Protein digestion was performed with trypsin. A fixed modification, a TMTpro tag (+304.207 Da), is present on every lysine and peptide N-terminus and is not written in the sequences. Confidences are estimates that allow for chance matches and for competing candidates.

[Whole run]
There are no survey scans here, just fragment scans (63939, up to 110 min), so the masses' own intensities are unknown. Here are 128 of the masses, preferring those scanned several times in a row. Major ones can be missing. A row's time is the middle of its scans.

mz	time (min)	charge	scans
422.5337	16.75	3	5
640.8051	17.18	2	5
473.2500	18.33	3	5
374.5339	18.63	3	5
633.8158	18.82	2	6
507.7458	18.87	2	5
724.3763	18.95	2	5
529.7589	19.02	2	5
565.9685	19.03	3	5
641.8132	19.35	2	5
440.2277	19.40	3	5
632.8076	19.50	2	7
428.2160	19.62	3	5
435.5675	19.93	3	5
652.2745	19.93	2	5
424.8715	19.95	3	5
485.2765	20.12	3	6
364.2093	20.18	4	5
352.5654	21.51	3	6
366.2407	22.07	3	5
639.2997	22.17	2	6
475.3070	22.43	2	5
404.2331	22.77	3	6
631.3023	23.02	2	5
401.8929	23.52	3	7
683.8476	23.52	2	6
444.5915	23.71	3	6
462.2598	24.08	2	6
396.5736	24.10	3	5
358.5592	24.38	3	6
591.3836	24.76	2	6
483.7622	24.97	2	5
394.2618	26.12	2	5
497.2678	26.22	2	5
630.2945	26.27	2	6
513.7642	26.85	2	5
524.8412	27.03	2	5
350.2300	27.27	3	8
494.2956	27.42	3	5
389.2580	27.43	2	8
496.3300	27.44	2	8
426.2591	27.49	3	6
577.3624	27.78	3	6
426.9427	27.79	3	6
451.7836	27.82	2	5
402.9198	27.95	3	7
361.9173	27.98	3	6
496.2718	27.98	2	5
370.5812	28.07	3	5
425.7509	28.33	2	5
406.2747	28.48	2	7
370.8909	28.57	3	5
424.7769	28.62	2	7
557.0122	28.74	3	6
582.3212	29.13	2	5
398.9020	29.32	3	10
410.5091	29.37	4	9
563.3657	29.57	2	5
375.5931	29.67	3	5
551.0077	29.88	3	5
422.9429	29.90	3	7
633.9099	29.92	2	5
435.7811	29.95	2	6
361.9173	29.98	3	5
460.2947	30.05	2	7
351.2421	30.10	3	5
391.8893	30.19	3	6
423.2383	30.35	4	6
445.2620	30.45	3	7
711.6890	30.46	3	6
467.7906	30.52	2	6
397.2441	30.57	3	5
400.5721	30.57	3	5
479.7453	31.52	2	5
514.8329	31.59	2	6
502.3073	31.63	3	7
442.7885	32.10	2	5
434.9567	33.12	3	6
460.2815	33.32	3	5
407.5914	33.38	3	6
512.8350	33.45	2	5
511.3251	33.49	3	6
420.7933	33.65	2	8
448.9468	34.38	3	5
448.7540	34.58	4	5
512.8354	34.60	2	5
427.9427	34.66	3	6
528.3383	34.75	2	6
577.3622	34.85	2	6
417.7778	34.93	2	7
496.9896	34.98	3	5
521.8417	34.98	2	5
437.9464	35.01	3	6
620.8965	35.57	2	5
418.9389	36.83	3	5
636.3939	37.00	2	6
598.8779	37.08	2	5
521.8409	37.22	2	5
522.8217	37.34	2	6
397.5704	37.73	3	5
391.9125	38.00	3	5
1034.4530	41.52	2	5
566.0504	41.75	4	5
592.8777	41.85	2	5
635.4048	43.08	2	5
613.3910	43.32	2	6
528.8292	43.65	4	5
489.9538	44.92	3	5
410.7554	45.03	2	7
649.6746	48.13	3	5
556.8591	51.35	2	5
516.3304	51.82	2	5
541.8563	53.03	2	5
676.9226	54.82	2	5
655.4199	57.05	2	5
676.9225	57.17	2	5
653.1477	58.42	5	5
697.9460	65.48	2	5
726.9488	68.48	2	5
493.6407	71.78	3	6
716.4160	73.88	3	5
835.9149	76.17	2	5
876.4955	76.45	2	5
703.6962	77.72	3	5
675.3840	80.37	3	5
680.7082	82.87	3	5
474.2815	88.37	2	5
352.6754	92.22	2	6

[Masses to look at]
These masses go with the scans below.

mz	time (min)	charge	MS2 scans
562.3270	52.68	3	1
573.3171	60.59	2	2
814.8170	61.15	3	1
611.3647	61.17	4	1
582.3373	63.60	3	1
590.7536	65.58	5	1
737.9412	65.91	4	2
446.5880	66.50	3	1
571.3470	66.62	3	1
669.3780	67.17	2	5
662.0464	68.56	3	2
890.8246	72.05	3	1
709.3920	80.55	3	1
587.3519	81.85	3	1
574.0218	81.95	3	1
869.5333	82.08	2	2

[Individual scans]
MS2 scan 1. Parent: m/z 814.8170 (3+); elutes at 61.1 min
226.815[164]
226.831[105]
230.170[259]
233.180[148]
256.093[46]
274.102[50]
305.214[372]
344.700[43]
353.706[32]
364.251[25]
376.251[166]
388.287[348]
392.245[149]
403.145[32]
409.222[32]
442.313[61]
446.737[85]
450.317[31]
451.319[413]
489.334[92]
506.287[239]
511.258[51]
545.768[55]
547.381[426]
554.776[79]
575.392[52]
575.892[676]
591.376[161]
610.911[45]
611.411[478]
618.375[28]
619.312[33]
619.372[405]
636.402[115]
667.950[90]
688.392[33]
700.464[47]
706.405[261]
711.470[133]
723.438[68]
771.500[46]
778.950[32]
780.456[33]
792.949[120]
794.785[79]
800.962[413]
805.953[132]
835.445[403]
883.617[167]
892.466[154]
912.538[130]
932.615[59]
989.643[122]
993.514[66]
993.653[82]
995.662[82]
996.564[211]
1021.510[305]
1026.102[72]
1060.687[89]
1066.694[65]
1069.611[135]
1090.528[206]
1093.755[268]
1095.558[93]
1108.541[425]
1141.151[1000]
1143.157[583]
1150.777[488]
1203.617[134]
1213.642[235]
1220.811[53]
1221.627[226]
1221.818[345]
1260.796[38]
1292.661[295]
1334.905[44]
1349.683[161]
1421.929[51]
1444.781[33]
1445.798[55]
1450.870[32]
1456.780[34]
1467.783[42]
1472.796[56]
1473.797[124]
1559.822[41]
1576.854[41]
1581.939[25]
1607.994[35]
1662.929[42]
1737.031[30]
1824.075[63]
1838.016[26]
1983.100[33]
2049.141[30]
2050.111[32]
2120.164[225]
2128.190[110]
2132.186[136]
What it could be:
#1 SNISEGESIAGPLKK, high
Labelled peaks: internal SEG-H2O = 256.093 | internal SEG = 274.102 | tag ion = 305.214 | a1+ = 364.251 | b1+ = 392.245 | internal SEGE = 403.145 | y2++ = 442.313 | y1+ = 451.319 | b2+ = 506.287 | y4++ = 547.381 | y5++ = 575.892 | a3+ = 591.376 | y6++ = 611.411 | b3+ = 619.372 | y7++ = 667.950 | b4-H2O+ = 688.392 | internal GPLK = 700.464 | b4+ = 706.405 | y8++ = 711.470 | b5+ = 835.445 | y2+ = 883.617 | b6+ = 892.466 | y12++ = 912.538 | a7+ = 993.514 | b14++ = 996.564 | b7+ = 1021.510 | y14++ = 1026.102 | b8-H2O+ = 1090.528 | y4+ = 1093.755 | b8+ = 1108.541 | y5+ = 1150.777 | b9-H2O+ = 1203.617 | b9+ = 1221.627 | y6+ = 1221.818 | b10+ = 1292.661 | y7+ = 1334.905 | b11+ = 1349.683 | y8+ = 1421.929 | b13+ = 1559.822 | y10+ = 1607.994 | y11+ = 1737.031 | y12+ = 1824.075

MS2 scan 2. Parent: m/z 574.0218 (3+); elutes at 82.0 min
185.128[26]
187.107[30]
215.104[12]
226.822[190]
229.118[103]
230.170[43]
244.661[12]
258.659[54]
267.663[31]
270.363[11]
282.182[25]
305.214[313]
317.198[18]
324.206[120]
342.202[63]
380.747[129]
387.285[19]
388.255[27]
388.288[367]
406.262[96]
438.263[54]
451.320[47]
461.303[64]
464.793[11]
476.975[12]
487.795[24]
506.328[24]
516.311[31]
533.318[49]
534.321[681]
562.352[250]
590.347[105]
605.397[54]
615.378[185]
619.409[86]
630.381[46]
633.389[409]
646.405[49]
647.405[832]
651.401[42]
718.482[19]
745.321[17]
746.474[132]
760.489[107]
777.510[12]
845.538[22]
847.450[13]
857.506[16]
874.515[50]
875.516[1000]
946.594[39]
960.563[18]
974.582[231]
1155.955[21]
What it could be:
#1 TQLIDVIAE(-h2o)K, fairly high
Labelled peaks: internal IA = 185.128 | internal DV-CO = 187.107 | internal DV = 215.104 | internal ID = 229.118 | tag ion = 305.214 | y3++ = 317.198 | internal LID = 342.202 | b1+ = 406.262 | y1+ = 451.320 | a2+ = 506.328 | b2-H2O+ = 516.311 | b2+ = 534.321 | y2+ = 562.352 | y3-H2O+ = 615.378 | a3+ = 619.409 | b3-NH3+ = 630.381 | y3+ = 633.389 | b3+ = 647.405 | y4+ = 746.474 | b4+ = 760.489 | y5+ = 845.538 | b5-H2O+ = 857.506 | b5+ = 875.516 | a6+ = 946.594 | y6+ = 960.563 | b6+ = 974.582

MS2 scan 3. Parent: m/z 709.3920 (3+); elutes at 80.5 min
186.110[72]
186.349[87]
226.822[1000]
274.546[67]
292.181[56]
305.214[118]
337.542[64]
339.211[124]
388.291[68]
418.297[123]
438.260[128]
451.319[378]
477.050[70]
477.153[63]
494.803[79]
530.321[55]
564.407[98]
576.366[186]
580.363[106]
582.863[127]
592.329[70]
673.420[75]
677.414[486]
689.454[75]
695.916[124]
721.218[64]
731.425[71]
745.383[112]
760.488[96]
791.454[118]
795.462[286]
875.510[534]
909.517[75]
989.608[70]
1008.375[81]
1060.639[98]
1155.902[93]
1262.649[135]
What it could be:
#1 LGTLADLAEM(ox)NPEK, high
Labelled peaks: tag ion = 305.214 | y3++ = 339.211 | b1+ = 418.297 | y1+ = 451.319 | b3+ = 576.366 | y2+ = 580.363 | y3+ = 677.414 | b4+ = 689.454 | b5+ = 760.488 | y4+ = 791.454 | b6+ = 875.510

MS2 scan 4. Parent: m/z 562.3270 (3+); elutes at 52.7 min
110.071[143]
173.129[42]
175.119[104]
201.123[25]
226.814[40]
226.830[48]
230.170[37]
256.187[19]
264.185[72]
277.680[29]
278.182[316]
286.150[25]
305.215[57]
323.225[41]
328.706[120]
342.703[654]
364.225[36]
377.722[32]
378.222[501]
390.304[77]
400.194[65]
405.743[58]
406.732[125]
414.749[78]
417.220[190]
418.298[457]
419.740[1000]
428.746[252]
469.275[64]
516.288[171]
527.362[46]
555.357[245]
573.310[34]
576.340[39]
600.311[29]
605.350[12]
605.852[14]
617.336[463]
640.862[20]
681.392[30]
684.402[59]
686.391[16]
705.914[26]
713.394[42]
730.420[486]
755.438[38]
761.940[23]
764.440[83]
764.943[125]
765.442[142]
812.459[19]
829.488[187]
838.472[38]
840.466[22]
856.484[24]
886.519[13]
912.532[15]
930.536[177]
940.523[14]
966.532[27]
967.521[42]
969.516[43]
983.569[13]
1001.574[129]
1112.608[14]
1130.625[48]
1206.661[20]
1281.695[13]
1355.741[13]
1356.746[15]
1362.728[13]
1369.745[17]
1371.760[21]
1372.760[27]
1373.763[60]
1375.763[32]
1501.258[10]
What it could be:
#1 IHEATVLTVGGQR, high
Labelled peaks: H immonium = 110.071 | internal TV-CO = 173.129 | y1+ = 175.119 | internal TV = 201.123 | b2++ = 278.182 | y2-NH3+ = 286.150 | tag ion = 305.215 | b3++ = 342.703 | b4++ = 378.222 | a1+ = 390.304 | y4-NH3+ = 400.194 | y8-NH3++ = 406.732 | y4+ = 417.220 | b1+ = 418.298 | b5-H2O++ = 419.740 | b5++ = 428.746 | b6-H2O++ = 469.275 | y5+ = 516.288 | a2+ = 527.362 | b2+ = 555.357 | b8-H2O++ = 576.340 | y6-NH3+ = 600.311 | y6+ = 617.336 | b3+ = 684.402 | y7-NH3+ = 713.394 | y7+ = 730.420 | b4+ = 755.438 | y8-NH3+ = 812.459 | y8+ = 829.488 | b5-H2O+ = 838.472 | b5+ = 856.484 | y9-H2O+ = 912.532 | y9+ = 930.536 | y10-H2O+ = 983.569 | y10+ = 1001.574 | y11-H2O+ = 1112.608 | y11+ = 1130.625

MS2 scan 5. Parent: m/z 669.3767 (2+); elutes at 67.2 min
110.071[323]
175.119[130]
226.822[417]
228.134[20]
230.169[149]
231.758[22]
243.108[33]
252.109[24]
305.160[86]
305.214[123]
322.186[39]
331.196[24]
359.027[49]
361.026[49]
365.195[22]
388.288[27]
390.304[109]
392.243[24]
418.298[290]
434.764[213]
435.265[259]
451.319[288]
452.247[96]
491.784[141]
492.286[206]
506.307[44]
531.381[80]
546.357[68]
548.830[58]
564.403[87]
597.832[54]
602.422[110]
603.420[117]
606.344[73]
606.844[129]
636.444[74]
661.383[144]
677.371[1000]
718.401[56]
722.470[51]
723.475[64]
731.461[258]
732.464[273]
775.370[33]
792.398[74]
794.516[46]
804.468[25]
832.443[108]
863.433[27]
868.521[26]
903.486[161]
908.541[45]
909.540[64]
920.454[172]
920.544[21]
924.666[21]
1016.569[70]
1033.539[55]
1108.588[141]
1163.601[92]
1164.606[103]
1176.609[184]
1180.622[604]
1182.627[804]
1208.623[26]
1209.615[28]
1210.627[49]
What it could be:
#1 LGADGNALFR, high
Labelled peaks: y1+ = 175.119 | internal GNA = 243.108 | y2-NH3+ = 305.160 | tag ion = 305.214 | y2+ = 322.186 | a1+ = 390.304 | b1+ = 418.298 | y4+ = 506.307 | b3+ = 546.357 | b4+ = 661.383 | y6+ = 677.371 | b5+ = 718.401 | y7-NH3+ = 775.370 | y7+ = 792.398 | b6+ = 832.443 | y8+ = 863.433 | b7+ = 903.486 | y9+ = 920.454 | b8+ = 1016.569
Further peaks fit a co-eluting peptide: LLAEHNLDASAIK (3+, m/z 668.40): y1+ = 451.319 | b2+ = 531.381 | y2+ = 564.403 | b3+ = 602.422 | y4+ = 722.470 | b4+ = 731.461 | b5+ = 868.521 | y6+ = 908.541

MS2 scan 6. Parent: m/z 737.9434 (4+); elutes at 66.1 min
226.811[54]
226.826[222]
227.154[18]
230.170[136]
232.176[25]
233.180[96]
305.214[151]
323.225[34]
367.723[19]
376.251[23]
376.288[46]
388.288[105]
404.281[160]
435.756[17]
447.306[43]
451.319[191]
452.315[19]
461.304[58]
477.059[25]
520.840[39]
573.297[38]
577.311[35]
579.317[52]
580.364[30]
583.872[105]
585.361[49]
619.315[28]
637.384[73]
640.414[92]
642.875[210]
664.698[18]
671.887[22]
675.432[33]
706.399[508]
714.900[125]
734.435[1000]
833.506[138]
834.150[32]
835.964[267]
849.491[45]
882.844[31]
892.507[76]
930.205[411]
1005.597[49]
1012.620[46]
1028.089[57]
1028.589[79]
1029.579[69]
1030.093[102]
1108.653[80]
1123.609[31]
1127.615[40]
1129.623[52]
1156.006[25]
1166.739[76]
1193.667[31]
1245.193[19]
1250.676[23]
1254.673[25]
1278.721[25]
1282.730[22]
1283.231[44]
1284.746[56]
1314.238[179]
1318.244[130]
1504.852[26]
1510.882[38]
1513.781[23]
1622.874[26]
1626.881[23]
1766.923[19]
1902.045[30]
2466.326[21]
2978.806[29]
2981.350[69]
What it could be:
#1 VGKFENGSIEIKPGEK, high
Labelled peaks: tag ion = 305.214 | y4++ = 367.723 | a1+ = 376.288 | b1+ = 404.281 | b3++ = 447.306 | y1+ = 451.319 | b2+ = 461.304 | b4++ = 520.840 | y2+ = 580.364 | y5++ = 583.872 | b5++ = 585.361 | y3+ = 637.384 | y6++ = 640.414 | internal EIK = 675.432 | y4+ = 734.435 | y10++ = 833.506 | y13++ = 1028.589 | y5+ = 1166.739

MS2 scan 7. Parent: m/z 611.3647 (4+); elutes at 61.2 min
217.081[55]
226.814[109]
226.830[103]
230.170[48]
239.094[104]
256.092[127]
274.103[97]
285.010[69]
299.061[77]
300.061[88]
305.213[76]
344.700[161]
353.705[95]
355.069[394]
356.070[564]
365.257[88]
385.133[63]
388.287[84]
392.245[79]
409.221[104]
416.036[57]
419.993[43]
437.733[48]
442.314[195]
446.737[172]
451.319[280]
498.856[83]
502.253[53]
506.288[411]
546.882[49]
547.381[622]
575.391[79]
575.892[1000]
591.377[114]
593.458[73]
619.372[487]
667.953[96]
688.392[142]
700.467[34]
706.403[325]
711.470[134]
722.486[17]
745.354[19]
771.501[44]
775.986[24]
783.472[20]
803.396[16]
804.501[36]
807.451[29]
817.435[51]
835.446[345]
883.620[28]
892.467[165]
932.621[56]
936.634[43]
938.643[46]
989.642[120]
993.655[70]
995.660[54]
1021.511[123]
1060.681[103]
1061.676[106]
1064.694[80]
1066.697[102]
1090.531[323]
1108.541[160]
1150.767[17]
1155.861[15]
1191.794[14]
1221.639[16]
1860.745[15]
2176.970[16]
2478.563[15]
The same neutral mass as scan 1, at another charge and at about the same time. The peaks in common include that scan's y1+, y2+, y2++, y4++, y5+, y5++, y7++ and y8++.
What it could be:
#1 SNISEGESIAGPLKK, high
Labelled peaks: internal SE = 217.081 | internal SEG-H2O = 256.092 | internal SEG = 274.103 | tag ion = 305.213 | y4+++ = 365.257 | b1+ = 392.245 | y2++ = 442.314 | y1+ = 451.319 | y3++ = 498.856 | b2+ = 506.288 | y4++ = 547.381 | y5++ = 575.892 | a3+ = 591.377 | b3+ = 619.372 | y7++ = 667.953 | b4-H2O+ = 688.392 | internal GPLK = 700.467 | b4+ = 706.403 | y8++ = 711.470 | y9++ = 775.986 | y10++ = 804.501 | a5+ = 807.451 | b5-H2O+ = 817.435 | b5+ = 835.446 | y2+ = 883.620 | b6+ = 892.467 | b7+ = 1021.511 | b8-H2O+ = 1090.531 | b8+ = 1108.541 | y5+ = 1150.767

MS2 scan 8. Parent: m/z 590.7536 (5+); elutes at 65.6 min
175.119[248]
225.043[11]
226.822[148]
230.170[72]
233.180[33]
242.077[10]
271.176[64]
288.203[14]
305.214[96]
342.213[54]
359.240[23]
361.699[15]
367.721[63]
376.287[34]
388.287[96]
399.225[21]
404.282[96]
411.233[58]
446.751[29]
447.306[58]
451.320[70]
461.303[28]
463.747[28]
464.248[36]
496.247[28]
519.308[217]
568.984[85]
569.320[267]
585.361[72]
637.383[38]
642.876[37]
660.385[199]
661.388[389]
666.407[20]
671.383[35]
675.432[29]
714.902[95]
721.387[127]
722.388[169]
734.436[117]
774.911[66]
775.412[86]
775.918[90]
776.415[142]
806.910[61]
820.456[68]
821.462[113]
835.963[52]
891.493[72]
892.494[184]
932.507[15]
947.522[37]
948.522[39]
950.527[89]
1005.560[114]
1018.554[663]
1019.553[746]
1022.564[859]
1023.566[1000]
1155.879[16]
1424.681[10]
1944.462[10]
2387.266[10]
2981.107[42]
Relative to scan 6, the neutral mass is about 0.99 Da heavier. The peaks in common include that scan's b1+, b2+, b3++, b5++, y1+, y3+, y4+ and y4++.
What it could be:
#1 VGKFEN(deam)GSIEIKPGEK, fairly high
Labelled peaks: tag ion = 305.214 | y4++ = 367.721 | a1+ = 376.287 | b1+ = 404.282 | b3++ = 447.306 | y1+ = 451.320 | b2+ = 461.303 | b5++ = 585.361 | y3+ = 637.383 | b6++ = 642.876 | b7++ = 671.383 | b8++ = 714.902 | y4+ = 734.436 | b10++ = 835.963

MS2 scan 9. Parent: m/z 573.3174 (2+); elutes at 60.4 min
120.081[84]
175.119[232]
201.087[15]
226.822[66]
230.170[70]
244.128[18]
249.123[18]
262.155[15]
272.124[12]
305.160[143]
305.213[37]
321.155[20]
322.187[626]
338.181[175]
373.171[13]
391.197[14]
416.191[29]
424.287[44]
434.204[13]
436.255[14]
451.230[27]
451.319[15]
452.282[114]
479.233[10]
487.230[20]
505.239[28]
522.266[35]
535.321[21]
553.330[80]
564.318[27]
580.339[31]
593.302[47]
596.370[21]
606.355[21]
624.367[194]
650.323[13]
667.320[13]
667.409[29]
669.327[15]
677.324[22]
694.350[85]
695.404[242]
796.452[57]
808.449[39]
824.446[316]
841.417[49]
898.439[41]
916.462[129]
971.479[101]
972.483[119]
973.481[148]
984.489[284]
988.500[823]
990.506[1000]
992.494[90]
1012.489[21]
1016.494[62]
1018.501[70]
What it could be:
#1 FTAAEFR, high
Labelled peaks: F immonium = 120.081 | y1+ = 175.119 | internal TAA = 244.128 | internal AAE = 272.124 | y2-NH3+ = 305.160 | tag ion = 305.213 | y2+ = 322.187 | internal TAAE = 373.171 | a1+ = 424.287 | y3-NH3+ = 434.204 | y3+ = 451.230 | b1+ = 452.282 | y4-NH3+ = 505.239 | y4+ = 522.266 | b2-H2O+ = 535.321 | b2+ = 553.330 | y5+ = 593.302 | a3+ = 596.370 | b3-H2O+ = 606.355 | b3+ = 624.367 | a4+ = 667.409 | y6-NH3+ = 677.324 | y6+ = 694.350 | b4+ = 695.404 | a5+ = 796.452 | b5+ = 824.446

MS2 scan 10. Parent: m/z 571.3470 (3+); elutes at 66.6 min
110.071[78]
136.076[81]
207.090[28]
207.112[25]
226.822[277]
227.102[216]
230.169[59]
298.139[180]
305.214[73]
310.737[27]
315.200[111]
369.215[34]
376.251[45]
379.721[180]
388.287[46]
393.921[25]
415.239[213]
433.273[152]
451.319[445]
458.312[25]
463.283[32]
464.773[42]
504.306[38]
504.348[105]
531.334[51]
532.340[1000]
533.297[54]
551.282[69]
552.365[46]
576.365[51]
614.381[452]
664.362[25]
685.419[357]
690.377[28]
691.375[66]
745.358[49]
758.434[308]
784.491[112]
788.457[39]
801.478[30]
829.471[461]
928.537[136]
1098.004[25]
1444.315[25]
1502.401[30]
What it could be:
#1 AGVPEAVVAYK, high
Labelled peaks: Y immonium = 136.076 | internal PE = 227.102 | internal PEA = 298.139 | tag ion = 305.214 | b1+ = 376.251 | b2+ = 433.273 | y1+ = 451.319 | a3+ = 504.348 | b3+ = 532.340 | y2+ = 614.381 | y3+ = 685.419 | b5+ = 758.434 | y4+ = 784.491 | a6+ = 801.478 | b6+ = 829.471 | b7+ = 928.537

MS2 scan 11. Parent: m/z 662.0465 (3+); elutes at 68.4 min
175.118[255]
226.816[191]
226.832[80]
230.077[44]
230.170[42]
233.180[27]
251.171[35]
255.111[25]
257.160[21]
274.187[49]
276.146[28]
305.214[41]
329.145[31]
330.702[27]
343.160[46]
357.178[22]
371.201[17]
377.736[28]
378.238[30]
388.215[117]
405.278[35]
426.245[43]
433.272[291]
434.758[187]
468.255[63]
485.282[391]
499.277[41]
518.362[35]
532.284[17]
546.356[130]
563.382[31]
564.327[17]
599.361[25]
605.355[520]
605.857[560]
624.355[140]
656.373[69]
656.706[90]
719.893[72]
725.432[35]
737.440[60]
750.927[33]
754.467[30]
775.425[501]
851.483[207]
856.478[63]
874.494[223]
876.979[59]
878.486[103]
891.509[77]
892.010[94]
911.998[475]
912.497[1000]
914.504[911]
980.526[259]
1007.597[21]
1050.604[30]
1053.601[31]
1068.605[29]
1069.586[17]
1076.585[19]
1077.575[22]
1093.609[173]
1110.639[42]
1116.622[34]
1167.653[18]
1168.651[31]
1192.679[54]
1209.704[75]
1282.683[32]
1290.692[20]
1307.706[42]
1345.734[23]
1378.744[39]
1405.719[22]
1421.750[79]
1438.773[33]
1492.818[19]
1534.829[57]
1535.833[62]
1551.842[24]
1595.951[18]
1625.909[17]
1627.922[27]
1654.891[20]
What it could be:
#1 QINDVIENIRPNVR, high
Labelled peaks: y1+ = 175.118 | internal ND = 230.077 | y2-NH3+ = 257.160 | y2+ = 274.187 | tag ion = 305.214 | internal NDV = 329.145 | internal IND = 343.160 | internal IEN = 357.178 | y3-NH3+ = 371.201 | y6++ = 377.736 | a1+ = 405.278 | y7-NH3++ = 426.245 | b1+ = 433.272 | y7++ = 434.758 | y4-NH3+ = 468.255 | y4+ = 485.282 | y8++ = 499.277 | a2+ = 518.362 | b2+ = 546.356 | y10++ = 605.355 | y10++ isotope = 605.857 | y5-NH3+ = 624.355 | p-NH3+++ = 656.373 | p-NH3+++ isotope = 656.706 | y12++ = 719.893 | y6-NH3+ = 737.440 | y6+ = 754.467 | b4+ = 775.425 | y7-NH3+ = 851.483 | b5-H2O+ = 856.478 | b5+ = 874.494 | y8-NH3+ = 980.526 | y9-NH3+ = 1093.609 | y9+ = 1110.639 | b7+ = 1116.622 | y10-NH3+ = 1192.679 | y10+ = 1209.704 | y11-NH3+ = 1307.706 | y12-NH3+ = 1421.750 | y12+ = 1438.773 | y13-NH3+ = 1534.829 | y13-NH3+ isotope = 1535.833

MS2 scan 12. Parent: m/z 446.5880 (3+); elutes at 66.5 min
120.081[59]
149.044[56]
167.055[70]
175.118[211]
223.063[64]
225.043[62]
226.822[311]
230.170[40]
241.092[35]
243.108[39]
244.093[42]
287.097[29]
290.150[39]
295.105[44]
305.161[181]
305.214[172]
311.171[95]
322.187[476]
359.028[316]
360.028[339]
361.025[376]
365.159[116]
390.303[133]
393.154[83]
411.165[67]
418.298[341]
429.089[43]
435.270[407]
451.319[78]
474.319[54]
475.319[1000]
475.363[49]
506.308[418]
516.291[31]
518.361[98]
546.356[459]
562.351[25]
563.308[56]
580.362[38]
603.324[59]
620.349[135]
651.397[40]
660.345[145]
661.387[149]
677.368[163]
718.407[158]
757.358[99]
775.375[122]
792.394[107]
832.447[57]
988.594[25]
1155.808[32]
Same neutral mass as scan 5, at another charge. The peaks in common include that scan's b4+, b5+, b6+, y1+, y2+, y4+, y6+ and y7+.
What it could be:
#1 LGADGNALFR, high
Labelled peaks: F immonium = 120.081 | y1+ = 175.118 | internal GNA = 243.108 | internal GAD = 244.093 | internal DGN = 287.097 | y2-NH3+ = 305.161 | tag ion = 305.214 | y2+ = 322.187 | a1+ = 390.303 | b1+ = 418.298 | y3+ = 435.270 | b2+ = 475.319 | y4+ = 506.308 | a3+ = 518.361 | b3+ = 546.356 | y5-NH3+ = 603.324 | y5+ = 620.349 | y6-NH3+ = 660.345 | b4+ = 661.387 | y6+ = 677.368 | b5+ = 718.407 | y7-NH3+ = 775.375 | y7+ = 792.394 | b6+ = 832.447

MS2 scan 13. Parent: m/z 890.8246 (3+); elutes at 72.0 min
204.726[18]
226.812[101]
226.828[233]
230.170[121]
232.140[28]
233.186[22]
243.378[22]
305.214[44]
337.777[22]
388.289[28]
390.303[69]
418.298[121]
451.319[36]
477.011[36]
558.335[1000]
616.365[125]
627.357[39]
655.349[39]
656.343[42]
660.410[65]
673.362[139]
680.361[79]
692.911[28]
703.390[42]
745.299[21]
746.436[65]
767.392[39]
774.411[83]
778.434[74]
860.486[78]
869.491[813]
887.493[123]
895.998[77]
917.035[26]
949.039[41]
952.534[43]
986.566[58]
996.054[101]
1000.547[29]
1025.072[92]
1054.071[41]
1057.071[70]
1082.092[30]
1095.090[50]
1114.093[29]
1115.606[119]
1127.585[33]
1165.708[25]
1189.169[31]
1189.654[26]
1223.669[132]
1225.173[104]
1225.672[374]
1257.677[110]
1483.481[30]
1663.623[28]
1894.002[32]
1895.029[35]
What it could be:
#1 LM(ox)DSIAKGDEVLTN(deam)GGLVGR, high
Labelled peaks: y2+ = 232.140 | tag ion = 305.214 | a1+ = 390.303 | b1+ = 418.298 | y6+ = 558.335 | b3-CH4SO+ = 616.365 | y7+ = 673.362 | b3+ = 680.361 | b4-CH4SO+ = 703.390 | b4+ = 767.392 | y8+ = 774.411 | b9++ = 778.434 | y14++ = 860.486 | y9-H2O+ = 869.491 | y9+ = 887.493 | y15++ = 895.998 | b12++ = 949.039 | y16++ = 952.534 | y10+ = 986.566 | y17++ = 996.054 | b14++ = 1057.071 | b16++ = 1114.093 | y11+ = 1115.606

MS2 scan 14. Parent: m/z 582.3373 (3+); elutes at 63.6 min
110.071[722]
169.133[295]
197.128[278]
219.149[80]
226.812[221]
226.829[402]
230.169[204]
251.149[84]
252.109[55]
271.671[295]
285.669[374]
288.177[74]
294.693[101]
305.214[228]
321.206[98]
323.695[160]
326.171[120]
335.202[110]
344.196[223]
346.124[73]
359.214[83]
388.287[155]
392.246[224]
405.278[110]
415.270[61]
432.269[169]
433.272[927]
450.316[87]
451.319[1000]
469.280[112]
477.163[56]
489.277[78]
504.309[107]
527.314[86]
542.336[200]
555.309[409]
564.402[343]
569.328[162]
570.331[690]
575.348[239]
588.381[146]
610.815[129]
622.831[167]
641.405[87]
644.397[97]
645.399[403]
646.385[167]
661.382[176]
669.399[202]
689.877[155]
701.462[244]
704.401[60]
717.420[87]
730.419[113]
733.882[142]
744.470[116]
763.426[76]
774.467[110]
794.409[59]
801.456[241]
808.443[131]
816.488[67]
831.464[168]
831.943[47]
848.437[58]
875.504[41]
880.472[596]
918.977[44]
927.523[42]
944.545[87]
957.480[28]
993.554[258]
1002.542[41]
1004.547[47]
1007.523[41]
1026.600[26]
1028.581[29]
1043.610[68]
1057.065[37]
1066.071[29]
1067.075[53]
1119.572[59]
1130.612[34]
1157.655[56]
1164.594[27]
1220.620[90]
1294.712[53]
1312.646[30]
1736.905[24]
What it could be:
#1 AQAAANIAQLTVNR, fairly high
Labelled peaks: tag ion = 305.214 | y4+ = 489.277 | b2+ = 504.309 | b3+ = 575.348 | b4+ = 646.385 | b5+ = 717.420 | y6+ = 730.419 | y7+ = 801.456 | b6+ = 831.464 | b7-NH3+ = 927.523 | b7+ = 944.545 | y9+ = 1028.581

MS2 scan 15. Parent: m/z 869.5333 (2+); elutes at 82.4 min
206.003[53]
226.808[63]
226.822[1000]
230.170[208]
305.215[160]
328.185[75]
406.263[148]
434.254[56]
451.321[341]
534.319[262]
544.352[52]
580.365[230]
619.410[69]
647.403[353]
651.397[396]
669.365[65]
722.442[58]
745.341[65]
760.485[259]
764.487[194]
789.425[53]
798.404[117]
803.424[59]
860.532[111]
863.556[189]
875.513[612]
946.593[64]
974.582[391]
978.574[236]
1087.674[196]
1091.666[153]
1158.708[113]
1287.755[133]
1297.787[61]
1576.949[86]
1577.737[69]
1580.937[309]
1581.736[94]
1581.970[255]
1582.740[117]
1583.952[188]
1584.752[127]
Relative to scan 2, this peptide measures about 18.01 Da heavier. The peaks in common include scan 2's b1+, b2+, b3+, b4+, b5+, b6+ and y1+. Moved by the same mass: that scan's y2+ to 580.365, y3+ to 651.397, y4+ to 764.487, y5+ to 863.556, y6+ to 978.574.
What it could be:
#1 TQLIDVIAEK, high
Labelled peaks: tag ion = 305.215 | internal IDV = 328.185 | b1+ = 406.263 | y1+ = 451.321 | b2+ = 534.319 | y2+ = 580.365 | a3+ = 619.410 | b3+ = 647.403 | y3+ = 651.397 | b4+ = 760.485 | y4+ = 764.487 | p-H2O++ = 860.532 | y5+ = 863.556 | b5+ = 875.513 | a6+ = 946.593 | b6+ = 974.582 | y6+ = 978.574 | b7+ = 1087.674 | y7+ = 1091.666 | b8+ = 1158.708 | b9+ = 1287.755

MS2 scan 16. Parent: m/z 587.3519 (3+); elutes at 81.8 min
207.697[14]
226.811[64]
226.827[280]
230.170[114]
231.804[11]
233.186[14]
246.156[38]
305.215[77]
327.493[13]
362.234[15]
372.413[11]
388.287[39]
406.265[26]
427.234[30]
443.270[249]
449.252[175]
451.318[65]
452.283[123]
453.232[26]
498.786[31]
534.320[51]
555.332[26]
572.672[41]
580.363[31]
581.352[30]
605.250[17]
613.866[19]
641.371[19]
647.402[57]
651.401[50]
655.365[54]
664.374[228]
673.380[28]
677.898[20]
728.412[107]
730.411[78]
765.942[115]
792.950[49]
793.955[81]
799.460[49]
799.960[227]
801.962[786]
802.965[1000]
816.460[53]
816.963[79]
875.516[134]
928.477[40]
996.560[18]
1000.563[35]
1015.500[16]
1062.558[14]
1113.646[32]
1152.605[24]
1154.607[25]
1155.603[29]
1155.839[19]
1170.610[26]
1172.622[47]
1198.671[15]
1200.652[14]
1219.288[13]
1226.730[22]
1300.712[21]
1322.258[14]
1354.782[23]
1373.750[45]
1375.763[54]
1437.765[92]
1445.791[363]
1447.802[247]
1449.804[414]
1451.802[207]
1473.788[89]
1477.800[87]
What it could be: not identified

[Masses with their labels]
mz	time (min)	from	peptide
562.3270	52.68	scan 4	IHEATVLTVGGQR
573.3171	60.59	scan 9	FTAAEFR
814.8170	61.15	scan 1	SNISEGESIAGPLKK
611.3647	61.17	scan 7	SNISEGESIAGPLKK
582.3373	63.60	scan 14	AQAAANIAQLTVNR
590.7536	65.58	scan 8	VGKFEN(deam)GSIEIKPGEK
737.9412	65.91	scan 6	VGKFENGSIEIKPGEK
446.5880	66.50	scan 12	LGADGNALFR
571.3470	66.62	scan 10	AGVPEAVVAYK
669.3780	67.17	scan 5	LGADGNALFR
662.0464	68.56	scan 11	QINDVIENIRPNVR
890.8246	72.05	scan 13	LM(ox)DSIAKGDEVLTN(deam)GGLVGR
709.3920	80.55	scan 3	LGTLADLAEM(ox)NPEK
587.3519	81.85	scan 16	unassigned
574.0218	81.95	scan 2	TQLIDVIAE(-h2o)K
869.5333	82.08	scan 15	TQLIDVIAEK